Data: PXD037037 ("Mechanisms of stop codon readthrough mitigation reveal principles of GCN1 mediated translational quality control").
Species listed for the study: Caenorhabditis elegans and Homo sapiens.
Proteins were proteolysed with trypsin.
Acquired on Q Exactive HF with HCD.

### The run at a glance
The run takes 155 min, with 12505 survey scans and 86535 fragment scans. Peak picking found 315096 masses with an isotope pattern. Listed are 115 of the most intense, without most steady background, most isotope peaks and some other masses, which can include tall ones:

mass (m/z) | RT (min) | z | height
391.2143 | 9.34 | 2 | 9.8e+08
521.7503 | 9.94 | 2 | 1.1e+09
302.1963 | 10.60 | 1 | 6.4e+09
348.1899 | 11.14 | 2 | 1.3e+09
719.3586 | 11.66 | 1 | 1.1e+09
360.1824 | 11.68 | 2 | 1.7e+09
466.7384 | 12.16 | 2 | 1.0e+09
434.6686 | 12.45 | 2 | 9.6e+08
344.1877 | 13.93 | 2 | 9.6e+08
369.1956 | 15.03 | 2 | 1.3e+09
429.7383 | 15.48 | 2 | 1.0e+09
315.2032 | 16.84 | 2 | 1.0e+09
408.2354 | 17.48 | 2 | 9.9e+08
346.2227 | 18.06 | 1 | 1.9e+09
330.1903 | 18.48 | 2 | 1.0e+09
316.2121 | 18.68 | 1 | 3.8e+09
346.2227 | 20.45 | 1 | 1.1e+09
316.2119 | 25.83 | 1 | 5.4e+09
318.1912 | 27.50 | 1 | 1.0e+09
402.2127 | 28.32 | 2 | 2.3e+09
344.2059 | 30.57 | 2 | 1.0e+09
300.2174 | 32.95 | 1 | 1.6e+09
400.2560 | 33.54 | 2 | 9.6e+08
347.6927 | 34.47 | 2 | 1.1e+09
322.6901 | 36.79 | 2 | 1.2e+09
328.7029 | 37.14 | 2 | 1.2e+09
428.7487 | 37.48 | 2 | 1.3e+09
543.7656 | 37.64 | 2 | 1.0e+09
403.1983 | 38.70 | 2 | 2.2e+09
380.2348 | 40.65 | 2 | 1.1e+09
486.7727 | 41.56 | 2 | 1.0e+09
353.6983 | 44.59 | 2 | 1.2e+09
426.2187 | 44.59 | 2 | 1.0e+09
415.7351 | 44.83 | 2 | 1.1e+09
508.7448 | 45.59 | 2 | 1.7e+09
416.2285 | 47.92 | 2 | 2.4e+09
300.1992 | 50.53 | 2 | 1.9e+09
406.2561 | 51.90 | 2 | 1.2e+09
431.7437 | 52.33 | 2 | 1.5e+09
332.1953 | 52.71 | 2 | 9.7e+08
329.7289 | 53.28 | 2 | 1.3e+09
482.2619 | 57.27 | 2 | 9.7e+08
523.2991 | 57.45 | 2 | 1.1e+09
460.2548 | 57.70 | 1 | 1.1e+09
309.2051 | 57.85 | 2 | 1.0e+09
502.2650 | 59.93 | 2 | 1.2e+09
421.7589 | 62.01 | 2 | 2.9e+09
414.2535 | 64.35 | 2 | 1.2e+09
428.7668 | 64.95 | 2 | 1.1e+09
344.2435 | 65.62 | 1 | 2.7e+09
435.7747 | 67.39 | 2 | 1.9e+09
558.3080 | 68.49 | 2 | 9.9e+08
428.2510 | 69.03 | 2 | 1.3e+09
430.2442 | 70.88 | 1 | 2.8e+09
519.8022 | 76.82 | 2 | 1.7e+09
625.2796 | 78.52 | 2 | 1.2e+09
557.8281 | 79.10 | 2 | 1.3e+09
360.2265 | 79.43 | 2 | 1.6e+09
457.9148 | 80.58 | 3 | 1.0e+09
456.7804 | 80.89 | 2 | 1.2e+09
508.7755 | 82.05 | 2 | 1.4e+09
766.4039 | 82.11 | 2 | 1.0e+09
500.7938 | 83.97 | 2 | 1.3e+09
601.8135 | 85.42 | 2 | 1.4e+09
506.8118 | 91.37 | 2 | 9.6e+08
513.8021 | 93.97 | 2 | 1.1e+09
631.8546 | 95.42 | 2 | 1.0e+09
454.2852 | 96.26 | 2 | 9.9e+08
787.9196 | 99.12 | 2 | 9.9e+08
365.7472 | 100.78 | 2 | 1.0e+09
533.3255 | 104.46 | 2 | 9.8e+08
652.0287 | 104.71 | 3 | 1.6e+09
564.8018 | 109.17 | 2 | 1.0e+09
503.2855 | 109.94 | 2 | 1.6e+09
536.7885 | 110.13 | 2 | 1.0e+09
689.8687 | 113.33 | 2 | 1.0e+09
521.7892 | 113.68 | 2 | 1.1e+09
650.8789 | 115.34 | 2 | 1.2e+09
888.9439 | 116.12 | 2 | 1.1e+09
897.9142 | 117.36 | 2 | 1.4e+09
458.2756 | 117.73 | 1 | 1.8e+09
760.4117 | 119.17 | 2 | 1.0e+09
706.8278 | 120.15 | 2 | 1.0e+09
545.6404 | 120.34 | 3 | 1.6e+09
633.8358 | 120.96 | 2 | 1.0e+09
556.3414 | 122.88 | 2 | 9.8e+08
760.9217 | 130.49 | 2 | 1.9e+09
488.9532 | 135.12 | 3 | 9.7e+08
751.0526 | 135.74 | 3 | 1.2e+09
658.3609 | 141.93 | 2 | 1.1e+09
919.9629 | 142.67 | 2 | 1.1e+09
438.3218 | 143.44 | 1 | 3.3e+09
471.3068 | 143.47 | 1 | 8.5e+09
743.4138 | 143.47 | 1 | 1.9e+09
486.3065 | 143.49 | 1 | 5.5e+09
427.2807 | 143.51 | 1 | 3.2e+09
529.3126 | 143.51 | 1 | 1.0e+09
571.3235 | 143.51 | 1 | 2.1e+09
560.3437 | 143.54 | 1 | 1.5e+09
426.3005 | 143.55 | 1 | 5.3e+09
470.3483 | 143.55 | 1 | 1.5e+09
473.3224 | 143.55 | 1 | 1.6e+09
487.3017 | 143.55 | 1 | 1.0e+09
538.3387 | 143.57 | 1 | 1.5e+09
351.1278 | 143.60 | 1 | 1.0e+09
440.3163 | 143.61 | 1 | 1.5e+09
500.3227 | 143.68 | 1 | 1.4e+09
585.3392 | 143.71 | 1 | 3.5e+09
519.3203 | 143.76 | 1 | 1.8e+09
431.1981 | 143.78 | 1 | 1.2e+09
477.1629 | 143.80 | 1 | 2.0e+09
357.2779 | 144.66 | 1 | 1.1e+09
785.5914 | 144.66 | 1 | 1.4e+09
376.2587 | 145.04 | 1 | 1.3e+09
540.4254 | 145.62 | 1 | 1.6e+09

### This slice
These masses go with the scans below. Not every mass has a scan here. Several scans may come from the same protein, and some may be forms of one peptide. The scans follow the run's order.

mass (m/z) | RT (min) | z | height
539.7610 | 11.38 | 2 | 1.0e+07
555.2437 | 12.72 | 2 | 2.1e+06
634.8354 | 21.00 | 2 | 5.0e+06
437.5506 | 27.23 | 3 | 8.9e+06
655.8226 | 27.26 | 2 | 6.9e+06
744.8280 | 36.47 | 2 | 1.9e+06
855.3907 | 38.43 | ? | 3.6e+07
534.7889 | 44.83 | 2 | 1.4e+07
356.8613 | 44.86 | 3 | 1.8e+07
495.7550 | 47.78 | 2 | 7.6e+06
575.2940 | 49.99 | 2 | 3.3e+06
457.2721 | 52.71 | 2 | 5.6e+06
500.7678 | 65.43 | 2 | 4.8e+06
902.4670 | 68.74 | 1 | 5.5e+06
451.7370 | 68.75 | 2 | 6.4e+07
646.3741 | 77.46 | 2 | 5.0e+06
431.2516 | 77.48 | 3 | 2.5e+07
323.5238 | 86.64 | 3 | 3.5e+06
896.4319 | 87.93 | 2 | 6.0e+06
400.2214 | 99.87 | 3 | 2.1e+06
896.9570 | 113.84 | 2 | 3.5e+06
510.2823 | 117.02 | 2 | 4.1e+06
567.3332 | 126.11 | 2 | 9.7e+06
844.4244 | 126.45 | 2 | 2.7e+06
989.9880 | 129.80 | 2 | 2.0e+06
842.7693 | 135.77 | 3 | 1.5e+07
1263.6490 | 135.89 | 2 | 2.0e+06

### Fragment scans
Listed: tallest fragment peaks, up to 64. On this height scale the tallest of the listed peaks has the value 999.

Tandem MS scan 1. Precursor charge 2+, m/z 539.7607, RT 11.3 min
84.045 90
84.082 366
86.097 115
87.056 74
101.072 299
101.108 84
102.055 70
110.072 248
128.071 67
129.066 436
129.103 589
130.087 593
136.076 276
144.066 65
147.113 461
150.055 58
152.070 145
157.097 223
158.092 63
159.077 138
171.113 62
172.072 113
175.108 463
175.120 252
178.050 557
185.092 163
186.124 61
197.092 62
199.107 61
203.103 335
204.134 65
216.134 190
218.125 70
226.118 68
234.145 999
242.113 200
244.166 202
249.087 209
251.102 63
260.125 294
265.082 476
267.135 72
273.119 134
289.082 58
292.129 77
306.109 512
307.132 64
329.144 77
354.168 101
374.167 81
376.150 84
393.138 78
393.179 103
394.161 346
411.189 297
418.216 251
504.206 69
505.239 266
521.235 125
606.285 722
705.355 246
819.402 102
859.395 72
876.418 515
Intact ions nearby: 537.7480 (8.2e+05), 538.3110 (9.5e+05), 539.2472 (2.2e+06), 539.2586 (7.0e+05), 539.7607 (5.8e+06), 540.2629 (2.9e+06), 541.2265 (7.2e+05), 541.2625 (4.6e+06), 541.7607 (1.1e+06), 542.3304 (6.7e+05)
Labelled peaks:
84.045	imm(Q-NH3)
87.056	imm(N)
101.072	imm(Q)
158.092	y1-NH3
175.108	a2
175.120	y1
185.092	b2-H2O
203.103	b2
242.113	b3-H2O
260.125	b3
273.119	y2-NH3
374.167	b4
505.239	y4
606.285	y5
705.355	y6
819.402	y7
859.395	y8-NH3
876.418	y8
Possible peptides:
#1 TTGNVTSQDR - confident

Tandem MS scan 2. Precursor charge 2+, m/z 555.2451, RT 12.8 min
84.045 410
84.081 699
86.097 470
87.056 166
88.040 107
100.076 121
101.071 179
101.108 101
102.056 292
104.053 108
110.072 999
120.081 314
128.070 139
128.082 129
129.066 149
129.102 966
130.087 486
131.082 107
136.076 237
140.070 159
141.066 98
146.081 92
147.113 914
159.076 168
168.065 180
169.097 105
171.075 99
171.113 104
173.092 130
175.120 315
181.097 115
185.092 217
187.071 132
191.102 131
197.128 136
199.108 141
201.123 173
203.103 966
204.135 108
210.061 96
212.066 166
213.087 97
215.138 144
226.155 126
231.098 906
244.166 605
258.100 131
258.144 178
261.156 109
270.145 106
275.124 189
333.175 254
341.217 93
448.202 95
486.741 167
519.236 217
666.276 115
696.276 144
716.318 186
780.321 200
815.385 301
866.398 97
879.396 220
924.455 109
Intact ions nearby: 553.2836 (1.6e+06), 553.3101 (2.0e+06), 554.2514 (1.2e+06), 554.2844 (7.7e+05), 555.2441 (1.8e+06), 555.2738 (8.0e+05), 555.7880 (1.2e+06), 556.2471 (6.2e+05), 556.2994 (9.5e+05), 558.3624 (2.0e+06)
Labelled peaks:
84.045	imm(E-H2O)
84.081	imm(K-NH3)
87.056	imm(N)
88.040	imm(D)
101.108	imm(K)
102.056	imm(E)
104.053	imm(M)
129.102	y1-H2O
130.087	y1-NH3
147.113	y1
203.103	a2
213.087	b2-H2O
231.098	b2
258.144	y2-H2O
333.175	y3
448.202	y4
519.236	y5
666.276	y6
716.318	y7-CH4SO
780.321	y7
815.385	y8-CH4SO
879.396	y8
Possible peptides:
#1 TEVNM[+15.9949]ADGEK - confident

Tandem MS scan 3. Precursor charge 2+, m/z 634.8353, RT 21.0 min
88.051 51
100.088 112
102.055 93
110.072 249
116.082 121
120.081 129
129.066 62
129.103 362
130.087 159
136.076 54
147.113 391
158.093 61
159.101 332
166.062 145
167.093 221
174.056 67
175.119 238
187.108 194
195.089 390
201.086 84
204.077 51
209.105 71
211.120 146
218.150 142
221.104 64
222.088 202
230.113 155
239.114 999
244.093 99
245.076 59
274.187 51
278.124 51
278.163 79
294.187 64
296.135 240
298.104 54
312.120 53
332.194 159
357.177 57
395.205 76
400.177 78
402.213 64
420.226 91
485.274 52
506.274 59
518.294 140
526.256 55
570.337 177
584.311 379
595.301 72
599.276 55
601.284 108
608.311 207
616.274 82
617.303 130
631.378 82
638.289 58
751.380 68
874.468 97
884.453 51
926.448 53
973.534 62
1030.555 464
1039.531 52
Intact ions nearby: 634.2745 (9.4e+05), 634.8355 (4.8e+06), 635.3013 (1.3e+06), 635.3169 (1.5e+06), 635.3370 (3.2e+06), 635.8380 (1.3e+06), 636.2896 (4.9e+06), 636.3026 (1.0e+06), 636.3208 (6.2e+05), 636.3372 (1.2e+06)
Labelled peaks:
102.055	imm(E)
110.072	imm(H)
129.103	y1-H2O
130.087	y1-NH3
147.113	y1
167.093	int HG-CO
195.089	int HG
211.120	a2
218.150	y2
221.104	b2-H2O
239.114	b2
244.093	int NE
278.124	b3-H2O
296.135	b3
332.194	y3
357.177	int NEL
395.205	b4
485.274	int LK[+58.0055]NA
518.294	y4
584.311	y10^2+
631.378	y5
638.289	b6
751.380	b7
874.468	y7
973.534	y8
1030.555	y9
Possible peptides:
#1 THGVNELK[+58.0055]NAK - likely

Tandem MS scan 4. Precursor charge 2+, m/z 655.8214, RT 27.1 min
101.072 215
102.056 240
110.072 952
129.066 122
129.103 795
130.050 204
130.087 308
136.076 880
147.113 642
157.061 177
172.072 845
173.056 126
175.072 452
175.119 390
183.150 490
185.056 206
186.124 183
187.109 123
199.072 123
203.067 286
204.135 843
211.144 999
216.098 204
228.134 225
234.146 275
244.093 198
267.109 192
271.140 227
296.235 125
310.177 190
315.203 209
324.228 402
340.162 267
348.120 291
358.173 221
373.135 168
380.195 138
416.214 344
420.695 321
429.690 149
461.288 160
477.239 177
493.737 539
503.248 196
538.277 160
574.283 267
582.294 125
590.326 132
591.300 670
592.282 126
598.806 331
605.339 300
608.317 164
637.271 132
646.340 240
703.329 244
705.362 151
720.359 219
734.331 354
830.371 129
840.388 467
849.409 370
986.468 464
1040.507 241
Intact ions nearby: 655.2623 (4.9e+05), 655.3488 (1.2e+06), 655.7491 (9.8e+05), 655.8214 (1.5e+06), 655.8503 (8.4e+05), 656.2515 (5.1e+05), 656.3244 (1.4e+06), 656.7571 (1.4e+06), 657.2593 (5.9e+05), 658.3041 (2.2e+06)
Labelled peaks:
102.056	imm(E)
110.072	imm(H)
129.103	y1-H2O
130.087	y1-NH3
147.113	y1
172.072	b2
186.124	y2-H2O
187.109	y2-NH3
204.135	y2
271.140	b3
340.162	b4-H2O
358.173	b4
380.195	int IHE
416.214	y4
420.695	y8^2+
477.239	y9^2+
503.248	y5
574.283	y6
608.317	b6
703.329	y7
840.388	y8
1040.507	y10
Possible peptides:
#1 GNVSIHEASPDGK - confident

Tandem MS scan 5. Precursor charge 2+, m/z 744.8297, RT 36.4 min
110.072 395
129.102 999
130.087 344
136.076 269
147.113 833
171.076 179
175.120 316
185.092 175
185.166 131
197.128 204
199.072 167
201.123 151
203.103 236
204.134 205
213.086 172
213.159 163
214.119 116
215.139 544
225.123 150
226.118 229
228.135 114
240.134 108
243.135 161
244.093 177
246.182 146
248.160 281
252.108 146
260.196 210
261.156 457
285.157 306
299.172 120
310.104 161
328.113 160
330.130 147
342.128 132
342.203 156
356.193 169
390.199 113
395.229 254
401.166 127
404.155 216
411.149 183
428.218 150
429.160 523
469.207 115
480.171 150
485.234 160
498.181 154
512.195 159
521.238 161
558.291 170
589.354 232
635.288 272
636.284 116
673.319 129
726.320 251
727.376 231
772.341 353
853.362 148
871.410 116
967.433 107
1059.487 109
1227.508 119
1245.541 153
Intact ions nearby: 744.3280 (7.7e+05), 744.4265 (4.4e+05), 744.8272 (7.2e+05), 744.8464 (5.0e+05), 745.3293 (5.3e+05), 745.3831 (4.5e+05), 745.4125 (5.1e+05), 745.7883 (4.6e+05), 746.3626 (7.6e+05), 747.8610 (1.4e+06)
Labelled peaks: no ion series assigned
Possible peptides: unknown

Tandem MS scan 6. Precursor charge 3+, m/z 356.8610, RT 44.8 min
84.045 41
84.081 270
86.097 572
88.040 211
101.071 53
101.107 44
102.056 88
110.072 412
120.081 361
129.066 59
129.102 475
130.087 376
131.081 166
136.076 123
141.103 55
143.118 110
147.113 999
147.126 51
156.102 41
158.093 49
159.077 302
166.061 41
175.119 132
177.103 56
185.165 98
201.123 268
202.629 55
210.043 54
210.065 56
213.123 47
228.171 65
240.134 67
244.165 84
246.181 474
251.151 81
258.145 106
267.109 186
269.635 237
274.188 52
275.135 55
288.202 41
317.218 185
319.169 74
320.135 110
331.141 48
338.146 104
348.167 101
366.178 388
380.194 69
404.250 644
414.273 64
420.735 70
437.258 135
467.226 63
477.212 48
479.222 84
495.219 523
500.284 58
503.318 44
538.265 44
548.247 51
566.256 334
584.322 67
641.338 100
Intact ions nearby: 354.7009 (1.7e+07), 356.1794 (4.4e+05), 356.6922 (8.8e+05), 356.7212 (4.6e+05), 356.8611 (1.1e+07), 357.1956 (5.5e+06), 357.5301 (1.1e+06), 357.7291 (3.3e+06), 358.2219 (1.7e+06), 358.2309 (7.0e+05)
Labelled peaks:
84.045	imm(E-H2O)
84.081	imm(K-NH3)
86.097	imm(L/I)
88.040	a1
101.107	imm(K)
102.056	imm(E)
110.072	imm(H)
129.102	y1-H2O
130.087	y1-NH3
131.081	int SA-CO
147.113	y1
159.077	int SA
201.123	a2
202.629	y4^2+
228.171	y2-H2O
240.134	int AVS-H2O
246.181	y2
251.151	int IH
258.145	int AVS
267.109	int HE
317.218	y3
320.135	int HEA-H2O
338.146	int HEA
348.167	b3-H2O
366.178	b3
380.194	int IHE
404.250	y4
420.735	y8^2+
467.226	a4
477.212	b4-H2O
495.219	b4
503.318	y5
538.265	a5
548.247	b5-H2O
566.256	b5
Possible peptides:
#1 DIHEAVSAVK - confident

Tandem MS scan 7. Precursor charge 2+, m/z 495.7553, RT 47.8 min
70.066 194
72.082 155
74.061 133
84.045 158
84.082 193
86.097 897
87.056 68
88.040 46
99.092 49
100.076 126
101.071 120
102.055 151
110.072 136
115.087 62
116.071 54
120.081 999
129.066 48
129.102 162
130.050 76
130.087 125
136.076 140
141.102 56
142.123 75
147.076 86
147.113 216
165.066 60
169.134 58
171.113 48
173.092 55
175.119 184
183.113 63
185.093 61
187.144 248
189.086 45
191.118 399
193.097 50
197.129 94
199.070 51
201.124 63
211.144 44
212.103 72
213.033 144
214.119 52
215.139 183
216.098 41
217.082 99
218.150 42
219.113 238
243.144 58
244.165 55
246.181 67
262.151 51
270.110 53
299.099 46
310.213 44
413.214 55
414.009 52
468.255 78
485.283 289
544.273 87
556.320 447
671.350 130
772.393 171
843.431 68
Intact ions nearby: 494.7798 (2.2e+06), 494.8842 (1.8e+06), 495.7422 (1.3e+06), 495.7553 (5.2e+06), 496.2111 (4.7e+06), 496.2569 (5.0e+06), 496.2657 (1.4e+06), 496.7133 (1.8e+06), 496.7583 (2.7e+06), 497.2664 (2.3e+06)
Labelled peaks:
70.066	imm(P)
72.082	imm(V)
74.061	imm(T)
87.056	imm(N)
88.040	imm(D)
120.081	imm(F)
175.119	y1
191.118	a2
219.113	b2
243.144	y4^2+
413.214	y8-H2O^2+
468.255	y4-NH3
485.283	y4
556.320	y5
671.350	y6
772.393	y7
843.431	y8
Possible peptides:
#1 FATDAPNVR - confident

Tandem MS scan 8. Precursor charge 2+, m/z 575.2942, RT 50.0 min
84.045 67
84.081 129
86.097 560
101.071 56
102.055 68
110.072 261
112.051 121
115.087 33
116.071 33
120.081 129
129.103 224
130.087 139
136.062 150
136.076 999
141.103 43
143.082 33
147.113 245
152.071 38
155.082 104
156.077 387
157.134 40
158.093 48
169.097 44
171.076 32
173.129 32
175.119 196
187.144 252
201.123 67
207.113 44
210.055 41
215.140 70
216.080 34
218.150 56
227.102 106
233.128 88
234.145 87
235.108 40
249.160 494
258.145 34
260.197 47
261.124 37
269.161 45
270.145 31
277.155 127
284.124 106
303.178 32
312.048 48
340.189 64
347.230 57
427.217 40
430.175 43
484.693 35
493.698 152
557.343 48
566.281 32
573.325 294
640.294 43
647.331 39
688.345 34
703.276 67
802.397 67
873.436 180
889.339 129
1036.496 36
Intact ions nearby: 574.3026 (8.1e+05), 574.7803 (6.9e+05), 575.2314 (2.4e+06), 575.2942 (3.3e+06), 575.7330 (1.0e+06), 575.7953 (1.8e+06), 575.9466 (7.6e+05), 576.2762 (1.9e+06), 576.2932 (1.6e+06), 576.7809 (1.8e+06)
Labelled peaks:
84.045	imm(E-H2O)
84.081	imm(K-NH3)
86.097	imm(L/I)
102.055	imm(E)
129.103	y1-H2O
130.087	y1-NH3
136.076	imm(Y)
147.113	y1
173.129	int IS-CO
201.123	int IS
207.113	int YA-CO
227.102	int PE
234.145	y2
235.108	int YA
249.160	a2
277.155	b2
340.189	int PEI
347.230	y3
427.217	int PEIS
573.325	y5
802.397	y7
873.436	y8
1036.496	y9
Possible peptides:
#1 LYANDPEISK - confident

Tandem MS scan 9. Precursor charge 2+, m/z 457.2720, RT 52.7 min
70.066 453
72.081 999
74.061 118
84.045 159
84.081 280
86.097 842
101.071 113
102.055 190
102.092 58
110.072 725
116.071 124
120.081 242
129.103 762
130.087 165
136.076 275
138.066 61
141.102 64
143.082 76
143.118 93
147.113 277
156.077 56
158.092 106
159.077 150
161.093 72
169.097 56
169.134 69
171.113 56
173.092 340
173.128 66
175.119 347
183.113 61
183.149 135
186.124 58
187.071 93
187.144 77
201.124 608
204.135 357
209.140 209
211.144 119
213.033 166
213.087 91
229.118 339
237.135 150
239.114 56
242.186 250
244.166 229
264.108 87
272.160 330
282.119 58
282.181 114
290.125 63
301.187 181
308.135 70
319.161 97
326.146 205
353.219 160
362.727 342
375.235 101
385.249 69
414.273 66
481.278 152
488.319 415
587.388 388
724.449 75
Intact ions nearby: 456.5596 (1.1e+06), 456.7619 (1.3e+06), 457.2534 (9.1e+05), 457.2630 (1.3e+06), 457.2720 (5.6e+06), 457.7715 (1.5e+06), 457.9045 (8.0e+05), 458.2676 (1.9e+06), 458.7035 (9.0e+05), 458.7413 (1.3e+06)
Labelled peaks: no ion series assigned
Possible peptides: no confident match

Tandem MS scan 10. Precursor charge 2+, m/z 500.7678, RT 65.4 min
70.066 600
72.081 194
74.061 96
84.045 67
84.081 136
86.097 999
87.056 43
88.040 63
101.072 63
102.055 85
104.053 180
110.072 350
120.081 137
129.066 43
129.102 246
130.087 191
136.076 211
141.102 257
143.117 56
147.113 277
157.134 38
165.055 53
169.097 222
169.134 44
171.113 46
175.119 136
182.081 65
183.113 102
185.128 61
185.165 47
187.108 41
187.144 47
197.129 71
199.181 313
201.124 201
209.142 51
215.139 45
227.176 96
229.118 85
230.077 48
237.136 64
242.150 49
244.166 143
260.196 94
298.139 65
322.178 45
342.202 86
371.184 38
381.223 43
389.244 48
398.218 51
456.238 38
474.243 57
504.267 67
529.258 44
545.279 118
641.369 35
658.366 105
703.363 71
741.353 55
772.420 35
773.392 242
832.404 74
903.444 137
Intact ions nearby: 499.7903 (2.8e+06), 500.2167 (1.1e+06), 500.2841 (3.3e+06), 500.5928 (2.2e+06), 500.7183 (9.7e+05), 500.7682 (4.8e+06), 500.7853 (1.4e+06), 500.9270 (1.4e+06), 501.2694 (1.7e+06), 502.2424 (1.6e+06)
Labelled peaks:
70.066	imm(P)
72.081	imm(V)
84.045	imm(E-H2O)
84.081	imm(K-NH3)
86.097	imm(L/I)
102.055	a1
104.053	imm(M)
110.072	imm(H)
120.081	imm(F)
129.102	y1-H2O
130.087	y1-NH3
147.113	y1
201.124	a2
229.118	b2
244.166	y2
381.223	y3
398.218	int FLH
529.258	int MFLH
641.369	y5
772.420	y6
Possible peptides:
#1 EVMFLHPK - probable

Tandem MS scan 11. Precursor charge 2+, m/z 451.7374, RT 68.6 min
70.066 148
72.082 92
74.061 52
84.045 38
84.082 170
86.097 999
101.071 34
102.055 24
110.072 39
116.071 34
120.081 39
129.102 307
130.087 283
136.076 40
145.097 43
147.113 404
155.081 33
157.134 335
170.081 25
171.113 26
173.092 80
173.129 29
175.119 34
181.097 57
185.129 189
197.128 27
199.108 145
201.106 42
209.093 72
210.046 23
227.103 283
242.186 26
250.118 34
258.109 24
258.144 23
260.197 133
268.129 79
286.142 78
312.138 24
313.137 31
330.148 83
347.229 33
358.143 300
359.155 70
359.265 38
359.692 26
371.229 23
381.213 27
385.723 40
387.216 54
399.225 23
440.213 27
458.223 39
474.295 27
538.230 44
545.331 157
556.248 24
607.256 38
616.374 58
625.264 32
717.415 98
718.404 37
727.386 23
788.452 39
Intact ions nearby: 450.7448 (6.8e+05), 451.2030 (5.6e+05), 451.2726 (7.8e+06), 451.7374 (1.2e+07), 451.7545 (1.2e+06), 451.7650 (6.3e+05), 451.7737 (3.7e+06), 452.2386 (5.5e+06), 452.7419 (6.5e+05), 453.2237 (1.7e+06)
Labelled peaks:
70.066	imm(P)
74.061	imm(T)
84.082	imm(K-NH3)
86.097	imm(L/I)
129.102	y1-H2O
130.087	y1-NH3
145.097	int AT-CO
147.113	y1
155.081	int AT-H2O
171.113	int TP-CO
173.092	int AT
181.097	int TP-H2O
199.108	int TP
242.186	y2-H2O
260.197	y2
268.129	int TPS-H2O
286.142	int TPS
330.148	a3
347.229	y3
358.143	b3
399.225	int TPSL
538.230	b5-H2O
545.331	y5
556.248	b5
616.374	y6
625.264	b6-H2O
Possible peptides:
#1 [+42.0106]-M[+15.9949]PATPSLK - confident
Probably co-isolated: LATAADVLK (2+), giving b2 185.129, y3 359.265, y4 474.295, y7 717.415, y8 788.452

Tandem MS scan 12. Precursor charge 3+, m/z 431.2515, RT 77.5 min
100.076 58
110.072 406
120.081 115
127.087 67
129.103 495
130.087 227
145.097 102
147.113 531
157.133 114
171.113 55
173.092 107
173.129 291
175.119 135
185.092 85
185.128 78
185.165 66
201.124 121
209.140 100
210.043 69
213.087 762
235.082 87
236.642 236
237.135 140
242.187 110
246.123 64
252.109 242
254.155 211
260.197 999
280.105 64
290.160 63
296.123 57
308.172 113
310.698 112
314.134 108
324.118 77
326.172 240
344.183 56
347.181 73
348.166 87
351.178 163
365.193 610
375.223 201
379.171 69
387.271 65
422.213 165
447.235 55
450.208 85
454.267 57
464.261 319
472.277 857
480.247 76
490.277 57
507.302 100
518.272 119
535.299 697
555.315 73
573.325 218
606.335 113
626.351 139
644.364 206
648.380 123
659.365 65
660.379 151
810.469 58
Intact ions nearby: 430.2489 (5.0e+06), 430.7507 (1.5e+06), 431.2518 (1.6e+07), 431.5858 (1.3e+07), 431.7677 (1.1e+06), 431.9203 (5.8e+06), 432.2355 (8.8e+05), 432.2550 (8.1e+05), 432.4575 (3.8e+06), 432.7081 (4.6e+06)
Labelled peaks:
110.072	imm(H)
129.103	y1-H2O
130.087	y1-NH3
145.097	int AT-CO
147.113	y1
157.133	int AI-CO
171.113	int VA
173.092	int AT
185.092	int PD-CO
185.128	int AI
209.140	int HV-CO
213.087	int PD
236.642	y4^2+
237.135	int HV
242.187	y2-H2O
252.109	int NH
260.197	y2
296.123	int TPD-H2O
308.172	int HVA
314.134	int TPD
326.172	int PDL
347.181	b3-H2O
348.166	b3-NH3
351.178	int NHV
365.193	b3
375.223	y3
422.213	int NHVA
447.235	b4-NH3
454.267	y4-H2O
464.261	b4
472.277	y4
507.302	a5
518.272	b5-NH3
535.299	b5
555.315	y5-H2O
573.325	y5
626.351	y6-H2O
644.364	y6
648.380	b6
810.469	y8-H2O
Possible peptides:
#1 LNHVAIATPDLK - confident

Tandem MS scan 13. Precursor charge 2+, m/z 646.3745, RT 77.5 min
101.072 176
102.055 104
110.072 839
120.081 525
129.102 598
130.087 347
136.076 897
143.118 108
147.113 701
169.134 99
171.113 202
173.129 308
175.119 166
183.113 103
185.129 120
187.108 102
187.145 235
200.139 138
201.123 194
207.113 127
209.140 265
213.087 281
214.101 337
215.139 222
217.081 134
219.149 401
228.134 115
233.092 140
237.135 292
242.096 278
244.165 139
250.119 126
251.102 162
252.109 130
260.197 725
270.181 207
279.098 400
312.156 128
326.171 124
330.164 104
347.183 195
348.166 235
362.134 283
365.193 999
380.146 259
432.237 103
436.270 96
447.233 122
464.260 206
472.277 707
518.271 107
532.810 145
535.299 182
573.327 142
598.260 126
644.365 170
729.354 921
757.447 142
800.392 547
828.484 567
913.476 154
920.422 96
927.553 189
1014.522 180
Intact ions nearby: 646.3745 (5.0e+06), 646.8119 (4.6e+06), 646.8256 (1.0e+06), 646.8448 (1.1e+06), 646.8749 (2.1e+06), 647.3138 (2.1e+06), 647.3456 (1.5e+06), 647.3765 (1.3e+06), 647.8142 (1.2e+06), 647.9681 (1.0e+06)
Same neutral mass as scan 12, in a different charge state and at about the same time. Recurring here: scan 12's b3, b4, b5, y1, y2, y4, y5 and y6.
Labelled peaks:
110.072	imm(H)
129.102	y1-H2O
130.087	y1-NH3
143.118	int VA-CO
147.113	y1
171.113	int VA
185.129	int AI
200.139	a2
209.140	int HV-CO
213.087	int PD
228.134	b2
237.135	int HV
252.109	int NH
260.197	y2
326.171	int PDL
347.183	b3-H2O
348.166	b3-NH3
365.193	b3
436.270	a4
447.233	b4-NH3
464.260	b4
472.277	y4
518.271	b5-NH3
532.810	y10^2+
535.299	b5
573.327	y5
644.365	y6
757.447	y7
828.484	y8
927.553	y9
Possible peptides:
#1 LNHVAIATPDLK - confident

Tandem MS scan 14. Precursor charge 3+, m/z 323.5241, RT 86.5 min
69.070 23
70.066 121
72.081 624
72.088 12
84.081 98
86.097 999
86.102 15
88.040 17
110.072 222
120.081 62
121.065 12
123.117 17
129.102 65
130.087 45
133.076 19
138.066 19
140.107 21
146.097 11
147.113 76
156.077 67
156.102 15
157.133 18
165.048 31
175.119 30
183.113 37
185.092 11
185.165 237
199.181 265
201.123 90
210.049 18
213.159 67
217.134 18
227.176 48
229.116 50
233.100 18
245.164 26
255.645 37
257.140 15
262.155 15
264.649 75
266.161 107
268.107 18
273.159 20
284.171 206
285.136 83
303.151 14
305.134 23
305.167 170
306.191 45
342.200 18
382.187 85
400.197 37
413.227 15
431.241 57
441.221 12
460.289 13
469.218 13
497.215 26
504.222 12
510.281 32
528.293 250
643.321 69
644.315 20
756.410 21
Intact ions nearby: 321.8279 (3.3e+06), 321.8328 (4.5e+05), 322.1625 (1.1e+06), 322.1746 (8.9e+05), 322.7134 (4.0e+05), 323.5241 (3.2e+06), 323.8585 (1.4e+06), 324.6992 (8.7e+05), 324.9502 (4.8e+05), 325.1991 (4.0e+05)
Labelled peaks:
70.066	imm(P)
72.081	imm(V)
84.081	imm(K-NH3)
86.097	imm(L/I)
88.040	imm(D)
110.072	imm(H)
120.081	imm(F)
129.102	y1-H2O
130.087	y1-NH3
147.113	y1
185.165	a2
199.181	int LI-CO
201.123	int ID-CO
213.159	b2
227.176	int LI
229.116	int ID
257.140	int FH-CO
264.649	y4^2+
266.161	y2-H2O
284.171	y2
285.136	int FH
342.200	int LID
382.187	int PFH
413.227	y3-H2O
431.241	y3
497.215	int DPFH
510.281	y4-H2O
528.293	y4
643.321	y5
756.410	y6
Possible peptides:
#1 VLIDPFHK - confident

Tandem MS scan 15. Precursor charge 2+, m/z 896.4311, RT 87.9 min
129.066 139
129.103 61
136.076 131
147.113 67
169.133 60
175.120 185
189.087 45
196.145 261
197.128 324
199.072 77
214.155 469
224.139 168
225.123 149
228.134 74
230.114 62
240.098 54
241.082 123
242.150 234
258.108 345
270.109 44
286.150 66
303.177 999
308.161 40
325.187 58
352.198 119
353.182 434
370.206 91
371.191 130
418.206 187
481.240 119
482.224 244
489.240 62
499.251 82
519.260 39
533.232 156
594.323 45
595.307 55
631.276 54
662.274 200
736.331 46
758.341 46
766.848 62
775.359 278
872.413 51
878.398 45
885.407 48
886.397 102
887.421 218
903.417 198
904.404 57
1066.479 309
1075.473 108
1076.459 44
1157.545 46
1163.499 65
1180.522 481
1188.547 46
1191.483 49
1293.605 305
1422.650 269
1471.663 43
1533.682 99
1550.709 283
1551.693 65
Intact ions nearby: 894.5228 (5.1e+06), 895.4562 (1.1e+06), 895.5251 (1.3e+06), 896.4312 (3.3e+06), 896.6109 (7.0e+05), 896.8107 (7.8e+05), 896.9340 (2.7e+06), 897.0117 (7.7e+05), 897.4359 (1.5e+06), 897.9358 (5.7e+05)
Labelled peaks:
136.076	imm(Y)
175.120	y1
214.155	a2
224.139	b2-H2O
225.123	b2-NH3
228.134	int LN
230.114	int QE-CO
240.098	int QE-H2O
242.150	b2
258.108	int QE
286.150	y2-NH3
303.177	y2
352.198	b3-H2O
353.182	b3-NH3
370.206	b3
371.191	int IQE
418.206	y3
481.240	b4-H2O
482.224	b4-NH3
499.251	b4
533.232	y4
594.323	b5-H2O
595.307	b5-NH3
662.274	y5
766.848	y12-H2O^2+
775.359	y6
872.413	b7-NH3
885.407	y7-H2O
886.397	y7-NH3
887.421	prec-H2O^2+
903.417	y7
1066.479	y8
1163.499	y9-NH3
1180.522	y9
1293.605	y10
1422.650	y11
1471.663	b12-H2O
1533.682	y12-NH3
1550.709	y12
Possible peptides:
#1 QIQELNYQLEDDQR - confident

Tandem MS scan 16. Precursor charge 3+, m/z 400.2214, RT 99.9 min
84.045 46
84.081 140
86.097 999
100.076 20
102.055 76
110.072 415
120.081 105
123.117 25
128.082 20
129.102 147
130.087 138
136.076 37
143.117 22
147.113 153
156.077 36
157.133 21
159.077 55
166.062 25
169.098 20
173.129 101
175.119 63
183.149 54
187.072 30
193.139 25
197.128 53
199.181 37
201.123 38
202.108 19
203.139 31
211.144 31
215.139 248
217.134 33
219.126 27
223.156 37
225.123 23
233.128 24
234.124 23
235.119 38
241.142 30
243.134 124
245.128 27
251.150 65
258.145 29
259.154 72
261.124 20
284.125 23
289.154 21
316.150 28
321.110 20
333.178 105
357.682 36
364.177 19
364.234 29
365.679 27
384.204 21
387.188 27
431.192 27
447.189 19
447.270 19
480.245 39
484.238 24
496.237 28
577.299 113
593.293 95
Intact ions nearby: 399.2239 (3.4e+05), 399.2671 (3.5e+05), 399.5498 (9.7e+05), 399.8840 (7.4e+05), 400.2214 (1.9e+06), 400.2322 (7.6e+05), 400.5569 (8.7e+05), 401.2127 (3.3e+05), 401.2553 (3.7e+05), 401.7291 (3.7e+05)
Labelled peaks:
84.045	imm(E-H2O)
84.081	imm(K-NH3)
86.097	imm(L/I)
102.055	imm(E)
110.072	imm(H)
120.081	imm(F)
129.102	y1-H2O
130.087	y1-NH3
147.113	y1
159.077	int GE-CO
187.072	int GE
215.139	a2
217.134	int PF-CO
225.123	b2-H2O
243.134	b2
245.128	int PF
258.145	y2-H2O
289.154	y5^2+
316.150	y3-NH3
333.178	y3
365.679	y6^2+
431.192	int PFGE
480.245	y4
577.299	y5
Possible peptides:
#1 IELLH[+15.9949]PFGEK - possible
#2 IELLHP[+15.9949]FGEK - unlikely
The fragments leave the site open.

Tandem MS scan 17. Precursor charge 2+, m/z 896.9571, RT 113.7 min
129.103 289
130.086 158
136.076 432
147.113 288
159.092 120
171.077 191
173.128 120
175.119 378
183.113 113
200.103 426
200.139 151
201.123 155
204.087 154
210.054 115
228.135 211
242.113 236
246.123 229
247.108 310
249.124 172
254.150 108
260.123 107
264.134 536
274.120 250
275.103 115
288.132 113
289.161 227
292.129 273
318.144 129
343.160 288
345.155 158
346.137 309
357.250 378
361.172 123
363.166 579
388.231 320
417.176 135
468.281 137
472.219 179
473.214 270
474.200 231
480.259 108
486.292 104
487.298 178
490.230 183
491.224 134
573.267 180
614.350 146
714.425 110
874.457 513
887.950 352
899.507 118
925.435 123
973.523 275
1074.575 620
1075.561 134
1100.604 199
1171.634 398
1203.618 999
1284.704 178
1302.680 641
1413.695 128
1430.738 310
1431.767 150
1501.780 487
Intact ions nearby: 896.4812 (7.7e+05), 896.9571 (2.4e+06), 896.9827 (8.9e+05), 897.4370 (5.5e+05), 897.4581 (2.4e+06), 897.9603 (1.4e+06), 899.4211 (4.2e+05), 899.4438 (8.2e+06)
Labelled peaks:
136.076	imm(Y)
173.128	int TV-CO
175.119	y1
183.113	int TV-H2O
200.103	int AQ
200.139	int QV-CO
201.123	int TV
228.135	int QV
264.134	a2
274.120	b2-H2O
275.103	b2-NH3
289.161	y2
292.129	b2
345.155	b3-H2O
346.137	b3-NH3
363.166	b3
388.231	y3
473.214	b4-H2O
474.200	b4-NH3
487.298	y4
491.224	b4
573.267	b5-NH3
714.425	y6
874.457	y7
887.950	prec-H2O^2+
973.523	y8
1074.575	y9
1203.618	y10
1302.680	y11
1430.738	y12
1501.780	y13
Possible peptides:
#1 QYAQVETVC[+57.0215]NLVVNR - confident

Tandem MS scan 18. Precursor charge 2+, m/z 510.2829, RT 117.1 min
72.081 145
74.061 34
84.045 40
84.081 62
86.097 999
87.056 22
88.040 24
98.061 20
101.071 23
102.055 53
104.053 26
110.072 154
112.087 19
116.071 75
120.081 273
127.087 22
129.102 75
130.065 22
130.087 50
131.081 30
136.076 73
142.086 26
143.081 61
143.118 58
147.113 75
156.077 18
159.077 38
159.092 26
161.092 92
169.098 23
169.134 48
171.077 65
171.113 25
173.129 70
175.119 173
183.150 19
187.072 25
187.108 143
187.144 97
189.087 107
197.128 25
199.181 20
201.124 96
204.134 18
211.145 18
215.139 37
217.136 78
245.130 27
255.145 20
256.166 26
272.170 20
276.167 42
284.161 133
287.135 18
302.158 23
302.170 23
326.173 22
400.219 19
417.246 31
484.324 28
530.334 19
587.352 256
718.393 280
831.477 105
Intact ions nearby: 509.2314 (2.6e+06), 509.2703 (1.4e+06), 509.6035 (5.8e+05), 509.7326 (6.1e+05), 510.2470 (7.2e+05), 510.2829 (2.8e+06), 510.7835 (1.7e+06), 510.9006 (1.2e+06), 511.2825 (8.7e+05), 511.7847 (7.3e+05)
Labelled peaks:
74.061	imm(T)
84.045	imm(E-H2O)
86.097	imm(L/I)
102.055	imm(E)
104.053	imm(M)
112.087	imm(R-NH3)
143.118	int GL-CO
161.092	a2
171.077	b2-H2O
171.113	int GL
175.119	y1
187.144	int TI-CO
189.087	b2
197.128	int TI-H2O
215.139	int TI
217.136	int IM-CO
245.130	int IM
284.161	b3-H2O
287.135	y2-NH3
302.170	b3
400.219	y3-NH3
417.246	y3
530.334	y4
587.352	y5
718.393	y6
831.477	y7
Possible peptides:
#1 STIMGLLER - confident

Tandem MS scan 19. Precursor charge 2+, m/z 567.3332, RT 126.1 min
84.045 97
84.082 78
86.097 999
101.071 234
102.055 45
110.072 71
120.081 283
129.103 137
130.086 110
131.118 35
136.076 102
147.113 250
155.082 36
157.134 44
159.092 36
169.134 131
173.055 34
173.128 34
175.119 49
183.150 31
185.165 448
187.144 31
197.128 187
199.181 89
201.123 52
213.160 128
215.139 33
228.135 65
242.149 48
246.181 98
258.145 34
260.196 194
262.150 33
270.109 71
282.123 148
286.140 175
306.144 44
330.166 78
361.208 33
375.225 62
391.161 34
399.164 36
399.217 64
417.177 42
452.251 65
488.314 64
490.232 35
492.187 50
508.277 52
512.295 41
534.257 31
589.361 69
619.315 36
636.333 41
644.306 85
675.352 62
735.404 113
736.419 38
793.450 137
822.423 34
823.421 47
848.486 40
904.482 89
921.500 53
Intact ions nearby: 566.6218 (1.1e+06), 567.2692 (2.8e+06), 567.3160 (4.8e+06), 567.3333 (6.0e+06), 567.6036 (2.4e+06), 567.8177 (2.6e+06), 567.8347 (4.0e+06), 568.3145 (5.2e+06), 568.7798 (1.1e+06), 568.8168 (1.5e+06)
Labelled peaks:
84.045	imm(Q-NH3)
84.082	imm(K-NH3)
86.097	imm(L/I)
101.071	imm(Q)
120.081	imm(F)
129.103	y1-H2O
130.086	y1-NH3
147.113	y1
185.165	a2
187.144	int TL-CO
197.128	int TL-H2O
213.160	b2
215.139	int TL
242.149	int LQ
260.196	y2
306.144	int GFT
330.166	int TLD
375.225	y3
452.251	y8-H2O^2+
488.314	y4
589.361	y5
736.419	y6
793.450	y7
904.482	y8-NH3
921.500	y8
Possible peptides:
#1 VLQGFTLDIK - confident
Probably co-isolated: GDLLVQFDVK (2+), giving b2 173.055, y2 246.181, b3 286.140, y3 361.208, y4 508.277, y5 636.333, y6 735.404, y7 848.486

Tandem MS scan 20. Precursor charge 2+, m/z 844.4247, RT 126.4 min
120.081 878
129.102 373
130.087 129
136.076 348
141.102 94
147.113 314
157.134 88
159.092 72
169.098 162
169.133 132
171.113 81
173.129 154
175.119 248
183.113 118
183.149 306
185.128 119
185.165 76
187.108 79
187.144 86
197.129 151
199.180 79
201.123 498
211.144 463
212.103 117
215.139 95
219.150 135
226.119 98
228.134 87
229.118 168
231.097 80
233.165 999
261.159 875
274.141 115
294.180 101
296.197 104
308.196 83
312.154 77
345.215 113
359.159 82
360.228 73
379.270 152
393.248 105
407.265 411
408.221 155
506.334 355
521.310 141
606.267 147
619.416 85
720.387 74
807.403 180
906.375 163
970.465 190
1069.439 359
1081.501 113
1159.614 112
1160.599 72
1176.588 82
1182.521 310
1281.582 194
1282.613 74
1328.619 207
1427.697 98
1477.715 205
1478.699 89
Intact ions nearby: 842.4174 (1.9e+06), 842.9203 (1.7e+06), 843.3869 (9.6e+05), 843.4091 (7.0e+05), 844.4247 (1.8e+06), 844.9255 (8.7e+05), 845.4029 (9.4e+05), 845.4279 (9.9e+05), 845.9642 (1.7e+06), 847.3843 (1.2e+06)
Labelled peaks:
120.081	imm(F)
129.102	y1-H2O
130.087	y1-NH3
136.076	imm(Y)
147.113	y1
233.165	a2
261.159	b2
359.159	int TEQ
360.228	b3
408.221	y3
521.310	y4
807.403	y7
970.465	y8
1081.501	y9-NH3
1328.619	y11
1427.697	b12
Possible peptides:
#1 FIVTEQYGNDLFNK - confident

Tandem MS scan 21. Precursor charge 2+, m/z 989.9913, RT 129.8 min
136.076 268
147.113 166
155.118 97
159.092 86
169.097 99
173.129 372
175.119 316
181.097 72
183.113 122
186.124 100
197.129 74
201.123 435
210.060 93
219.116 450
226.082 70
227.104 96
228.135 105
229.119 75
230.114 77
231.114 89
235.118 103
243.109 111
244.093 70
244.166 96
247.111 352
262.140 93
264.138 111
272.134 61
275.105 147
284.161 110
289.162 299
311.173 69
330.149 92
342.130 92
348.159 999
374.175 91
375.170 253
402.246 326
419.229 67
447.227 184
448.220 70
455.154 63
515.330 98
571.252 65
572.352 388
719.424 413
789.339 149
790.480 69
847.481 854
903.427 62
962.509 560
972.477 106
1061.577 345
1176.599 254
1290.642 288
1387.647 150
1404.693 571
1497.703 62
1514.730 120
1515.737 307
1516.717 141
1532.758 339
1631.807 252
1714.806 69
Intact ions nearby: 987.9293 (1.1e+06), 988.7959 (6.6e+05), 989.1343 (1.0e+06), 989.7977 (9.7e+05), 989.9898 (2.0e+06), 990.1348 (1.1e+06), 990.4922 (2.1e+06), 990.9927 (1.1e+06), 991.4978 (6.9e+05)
Labelled peaks:
173.129	a2
175.119	y1
183.113	b2-H2O
201.123	b2
219.116	int VM[+15.9949]-CO
228.135	int VQ
243.109	int QN
244.093	int DGA
247.111	int VM[+15.9949]
272.134	y2-NH3
284.161	b3-CH4SO
289.162	y2
330.149	b3-H2O
348.159	b3
375.170	int M[+15.9949]VQ
402.246	y3
419.229	a4
447.227	b4
515.330	y4
572.352	y5
719.424	y6
847.481	y8
962.509	y9
1061.577	y10
1176.599	y11
1290.642	y12
1387.647	y13-NH3
1404.693	y13
1514.730	y14-H2O
1532.758	y14
1631.807	y15
Possible peptides:
#1 TVM[+15.9949]VQNNDVDGAFGLLNR - confident

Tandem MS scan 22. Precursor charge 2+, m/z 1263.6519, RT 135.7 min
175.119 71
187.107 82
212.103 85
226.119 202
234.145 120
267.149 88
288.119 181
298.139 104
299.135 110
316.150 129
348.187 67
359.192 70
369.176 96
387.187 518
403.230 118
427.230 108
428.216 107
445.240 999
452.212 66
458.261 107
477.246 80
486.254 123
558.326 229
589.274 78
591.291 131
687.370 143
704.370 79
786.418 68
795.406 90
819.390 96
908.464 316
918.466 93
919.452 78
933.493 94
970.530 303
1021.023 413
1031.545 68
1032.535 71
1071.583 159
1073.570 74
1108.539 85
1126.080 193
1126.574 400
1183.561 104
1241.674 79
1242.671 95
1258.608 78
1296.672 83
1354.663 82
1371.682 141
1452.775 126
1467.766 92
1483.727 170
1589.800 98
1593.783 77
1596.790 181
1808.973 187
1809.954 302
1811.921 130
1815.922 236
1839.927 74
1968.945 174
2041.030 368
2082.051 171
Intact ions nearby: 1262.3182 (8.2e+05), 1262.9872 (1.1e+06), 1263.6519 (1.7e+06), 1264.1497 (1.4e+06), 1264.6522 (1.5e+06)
Labelled peaks:
187.107	b2
212.103	int PN
226.119	int PQ
234.145	y2
288.119	int SEA
298.139	b3-H2O
299.135	int PNS
316.150	b3
348.187	y3
359.192	a4
369.176	b4-H2O
387.187	b4
427.230	y4-H2O
428.216	y4-NH3
445.240	y4
452.212	int PQPE
458.261	a5
486.254	b5
558.326	y5
589.274	int PQPEH
687.370	y6
786.418	y14-H2O^2+
795.406	y14^2+
908.464	y16^2+
919.452	b9-H2O
933.493	y8
1021.023	y18^2+
1032.535	b19-H2O^2+
1296.672	y11
1452.775	y13
1593.783	b15
1811.921	a17
1815.922	y16
1839.927	b17
1968.945	b18
2041.030	y18
2082.051	b19
Possible peptides:
#1 VSEAVPQPEHGVYTVFVELPNSK - confident

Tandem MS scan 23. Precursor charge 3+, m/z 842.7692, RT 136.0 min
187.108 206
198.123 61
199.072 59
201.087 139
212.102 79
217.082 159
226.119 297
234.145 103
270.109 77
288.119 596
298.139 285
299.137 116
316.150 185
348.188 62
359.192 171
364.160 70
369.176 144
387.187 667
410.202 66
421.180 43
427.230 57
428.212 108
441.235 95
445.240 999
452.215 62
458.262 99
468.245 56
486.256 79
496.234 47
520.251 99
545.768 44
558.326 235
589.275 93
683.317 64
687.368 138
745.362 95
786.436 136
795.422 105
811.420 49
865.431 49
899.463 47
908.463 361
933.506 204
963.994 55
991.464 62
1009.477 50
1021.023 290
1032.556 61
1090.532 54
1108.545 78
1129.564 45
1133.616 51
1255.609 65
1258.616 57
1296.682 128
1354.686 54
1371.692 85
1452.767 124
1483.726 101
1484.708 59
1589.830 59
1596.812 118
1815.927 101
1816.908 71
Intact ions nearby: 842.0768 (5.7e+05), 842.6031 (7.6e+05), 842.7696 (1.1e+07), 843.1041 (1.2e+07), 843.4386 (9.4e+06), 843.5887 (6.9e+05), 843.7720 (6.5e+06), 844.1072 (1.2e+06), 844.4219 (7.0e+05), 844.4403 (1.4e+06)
Same neutral mass as scan 22, in a different charge state and at about the same time. The peaks in common include that scan's y6, y8, y11, y13, y14^2+, y16, y16^2+ and y18^2+.
Labelled peaks:
187.108	b2
198.123	int PQ-CO
199.072	int SE-H2O
201.087	int EA
212.102	int PN
217.082	int SE
226.119	int PQ
234.145	y2
270.109	int SEA-H2O
288.119	int SEA
298.139	b3-H2O
299.137	int PNS
316.150	b3
348.188	y3
359.192	a4
364.160	int PEH
369.176	b4-H2O
387.187	b4
421.180	int PEHG
427.230	y4-H2O
428.212	y4-NH3
445.240	y4
452.215	int PQPE
458.262	a5
468.245	b5-H2O
486.256	b5
520.251	int PEHGV
558.326	y5
589.275	int PQPEH
683.317	int PEHGVY
687.368	y6
786.436	y7
795.422	y14^2+
899.463	y16-H2O^2+
908.463	y16^2+
933.506	y8
1021.023	y18^2+
1133.616	y10
1296.682	y11
1452.767	y13
1589.830	y14
1815.927	y16
Possible peptides:
#1 VSEAVPQPEHGVYTVFVELPNSK - confident

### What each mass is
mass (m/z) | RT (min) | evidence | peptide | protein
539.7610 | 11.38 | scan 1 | TTGNVTSQDR | ifa-1
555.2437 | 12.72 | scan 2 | TEVNM[+15.9949]ADGEK | lys-2
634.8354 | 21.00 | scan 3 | THGVNELK[+58.0055]NAK (uncertain) | rpl-15, if the peptide is right
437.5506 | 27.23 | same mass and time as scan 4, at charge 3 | GNVSIHEASPDGK | ifa-1
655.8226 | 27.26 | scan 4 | GNVSIHEASPDGK | ifa-1
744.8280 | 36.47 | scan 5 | unknown | -
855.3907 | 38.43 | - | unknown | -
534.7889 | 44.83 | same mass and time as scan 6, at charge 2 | DIHEAVSAVK | mce-1
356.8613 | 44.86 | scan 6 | DIHEAVSAVK | mce-1
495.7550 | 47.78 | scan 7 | FATDAPNVR | pgp-2
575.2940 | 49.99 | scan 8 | LYANDPEISK | tgs-1
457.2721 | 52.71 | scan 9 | unknown | -
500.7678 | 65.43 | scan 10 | EVMFLHPK | mce-1
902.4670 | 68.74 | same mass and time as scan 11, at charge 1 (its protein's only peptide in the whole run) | [+42.0106]-M[+15.9949]PATPSLK | TRIM15 (rests on one peptide)
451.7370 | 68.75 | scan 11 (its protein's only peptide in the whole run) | [+42.0106]-M[+15.9949]PATPSLK | TRIM15 (rests on one peptide)
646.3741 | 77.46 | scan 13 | LNHVAIATPDLK | mce-1
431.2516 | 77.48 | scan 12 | LNHVAIATPDLK | mce-1
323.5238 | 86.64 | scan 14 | VLIDPFHK | rpl-15
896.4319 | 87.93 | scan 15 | QIQELNYQLEDDQR | ifa-1
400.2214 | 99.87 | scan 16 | IELLH[+15.9949]PFGEK (only a guess) | mce-1, if the peptide is right
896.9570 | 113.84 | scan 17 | QYAQVETVC[+57.0215]NLVVNR | lys-2
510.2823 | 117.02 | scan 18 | STIMGLLER | pgp-2
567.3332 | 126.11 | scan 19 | VLQGFTLDIK | pgp-2
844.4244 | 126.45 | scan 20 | FIVTEQYGNDLFNK | Beta-1,4-N-acetylgalactosaminyltransferase (G5EGS9)
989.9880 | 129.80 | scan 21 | TVM[+15.9949]VQNNDVDGAFGLLNR | mrps-21
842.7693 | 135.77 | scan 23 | VSEAVPQPEHGVYTVFVELPNSK | mce-1
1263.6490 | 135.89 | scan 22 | VSEAVPQPEHGVYTVFVELPNSK | mce-1

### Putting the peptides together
- Scans 1, 4 and 15: 3 peptides of Intermediate filament protein ifa-1 (ifa-1, P90901). These scans cover residues 26-35, 354-367 and 465-477 of its 575 residues.
- Scans 2 and 17: 2 peptides of Lysozyme-like protein 2 (lys-2, O62416). These scans cover residues 233-247 and 261-270 of its 279 residues.
- Scans 6, 10, 12, 13, 22 and 23: 4 peptides of Methylmalonyl-CoA epimerase, mitochondrial (mce-1, G5EEG4). These scans cover residues 35-46, 59-81, 115-124 and 143-150 of its 162 residues. Scan 16 may belong here too.
- Scans 7, 18 and 19: 3 peptides of ABC-type xenobiotic transporter (pgp-2, A0A0K3AQN5). These scans cover residues 837-845, 1069-1078 and 1094-1102 of its 1296 residues.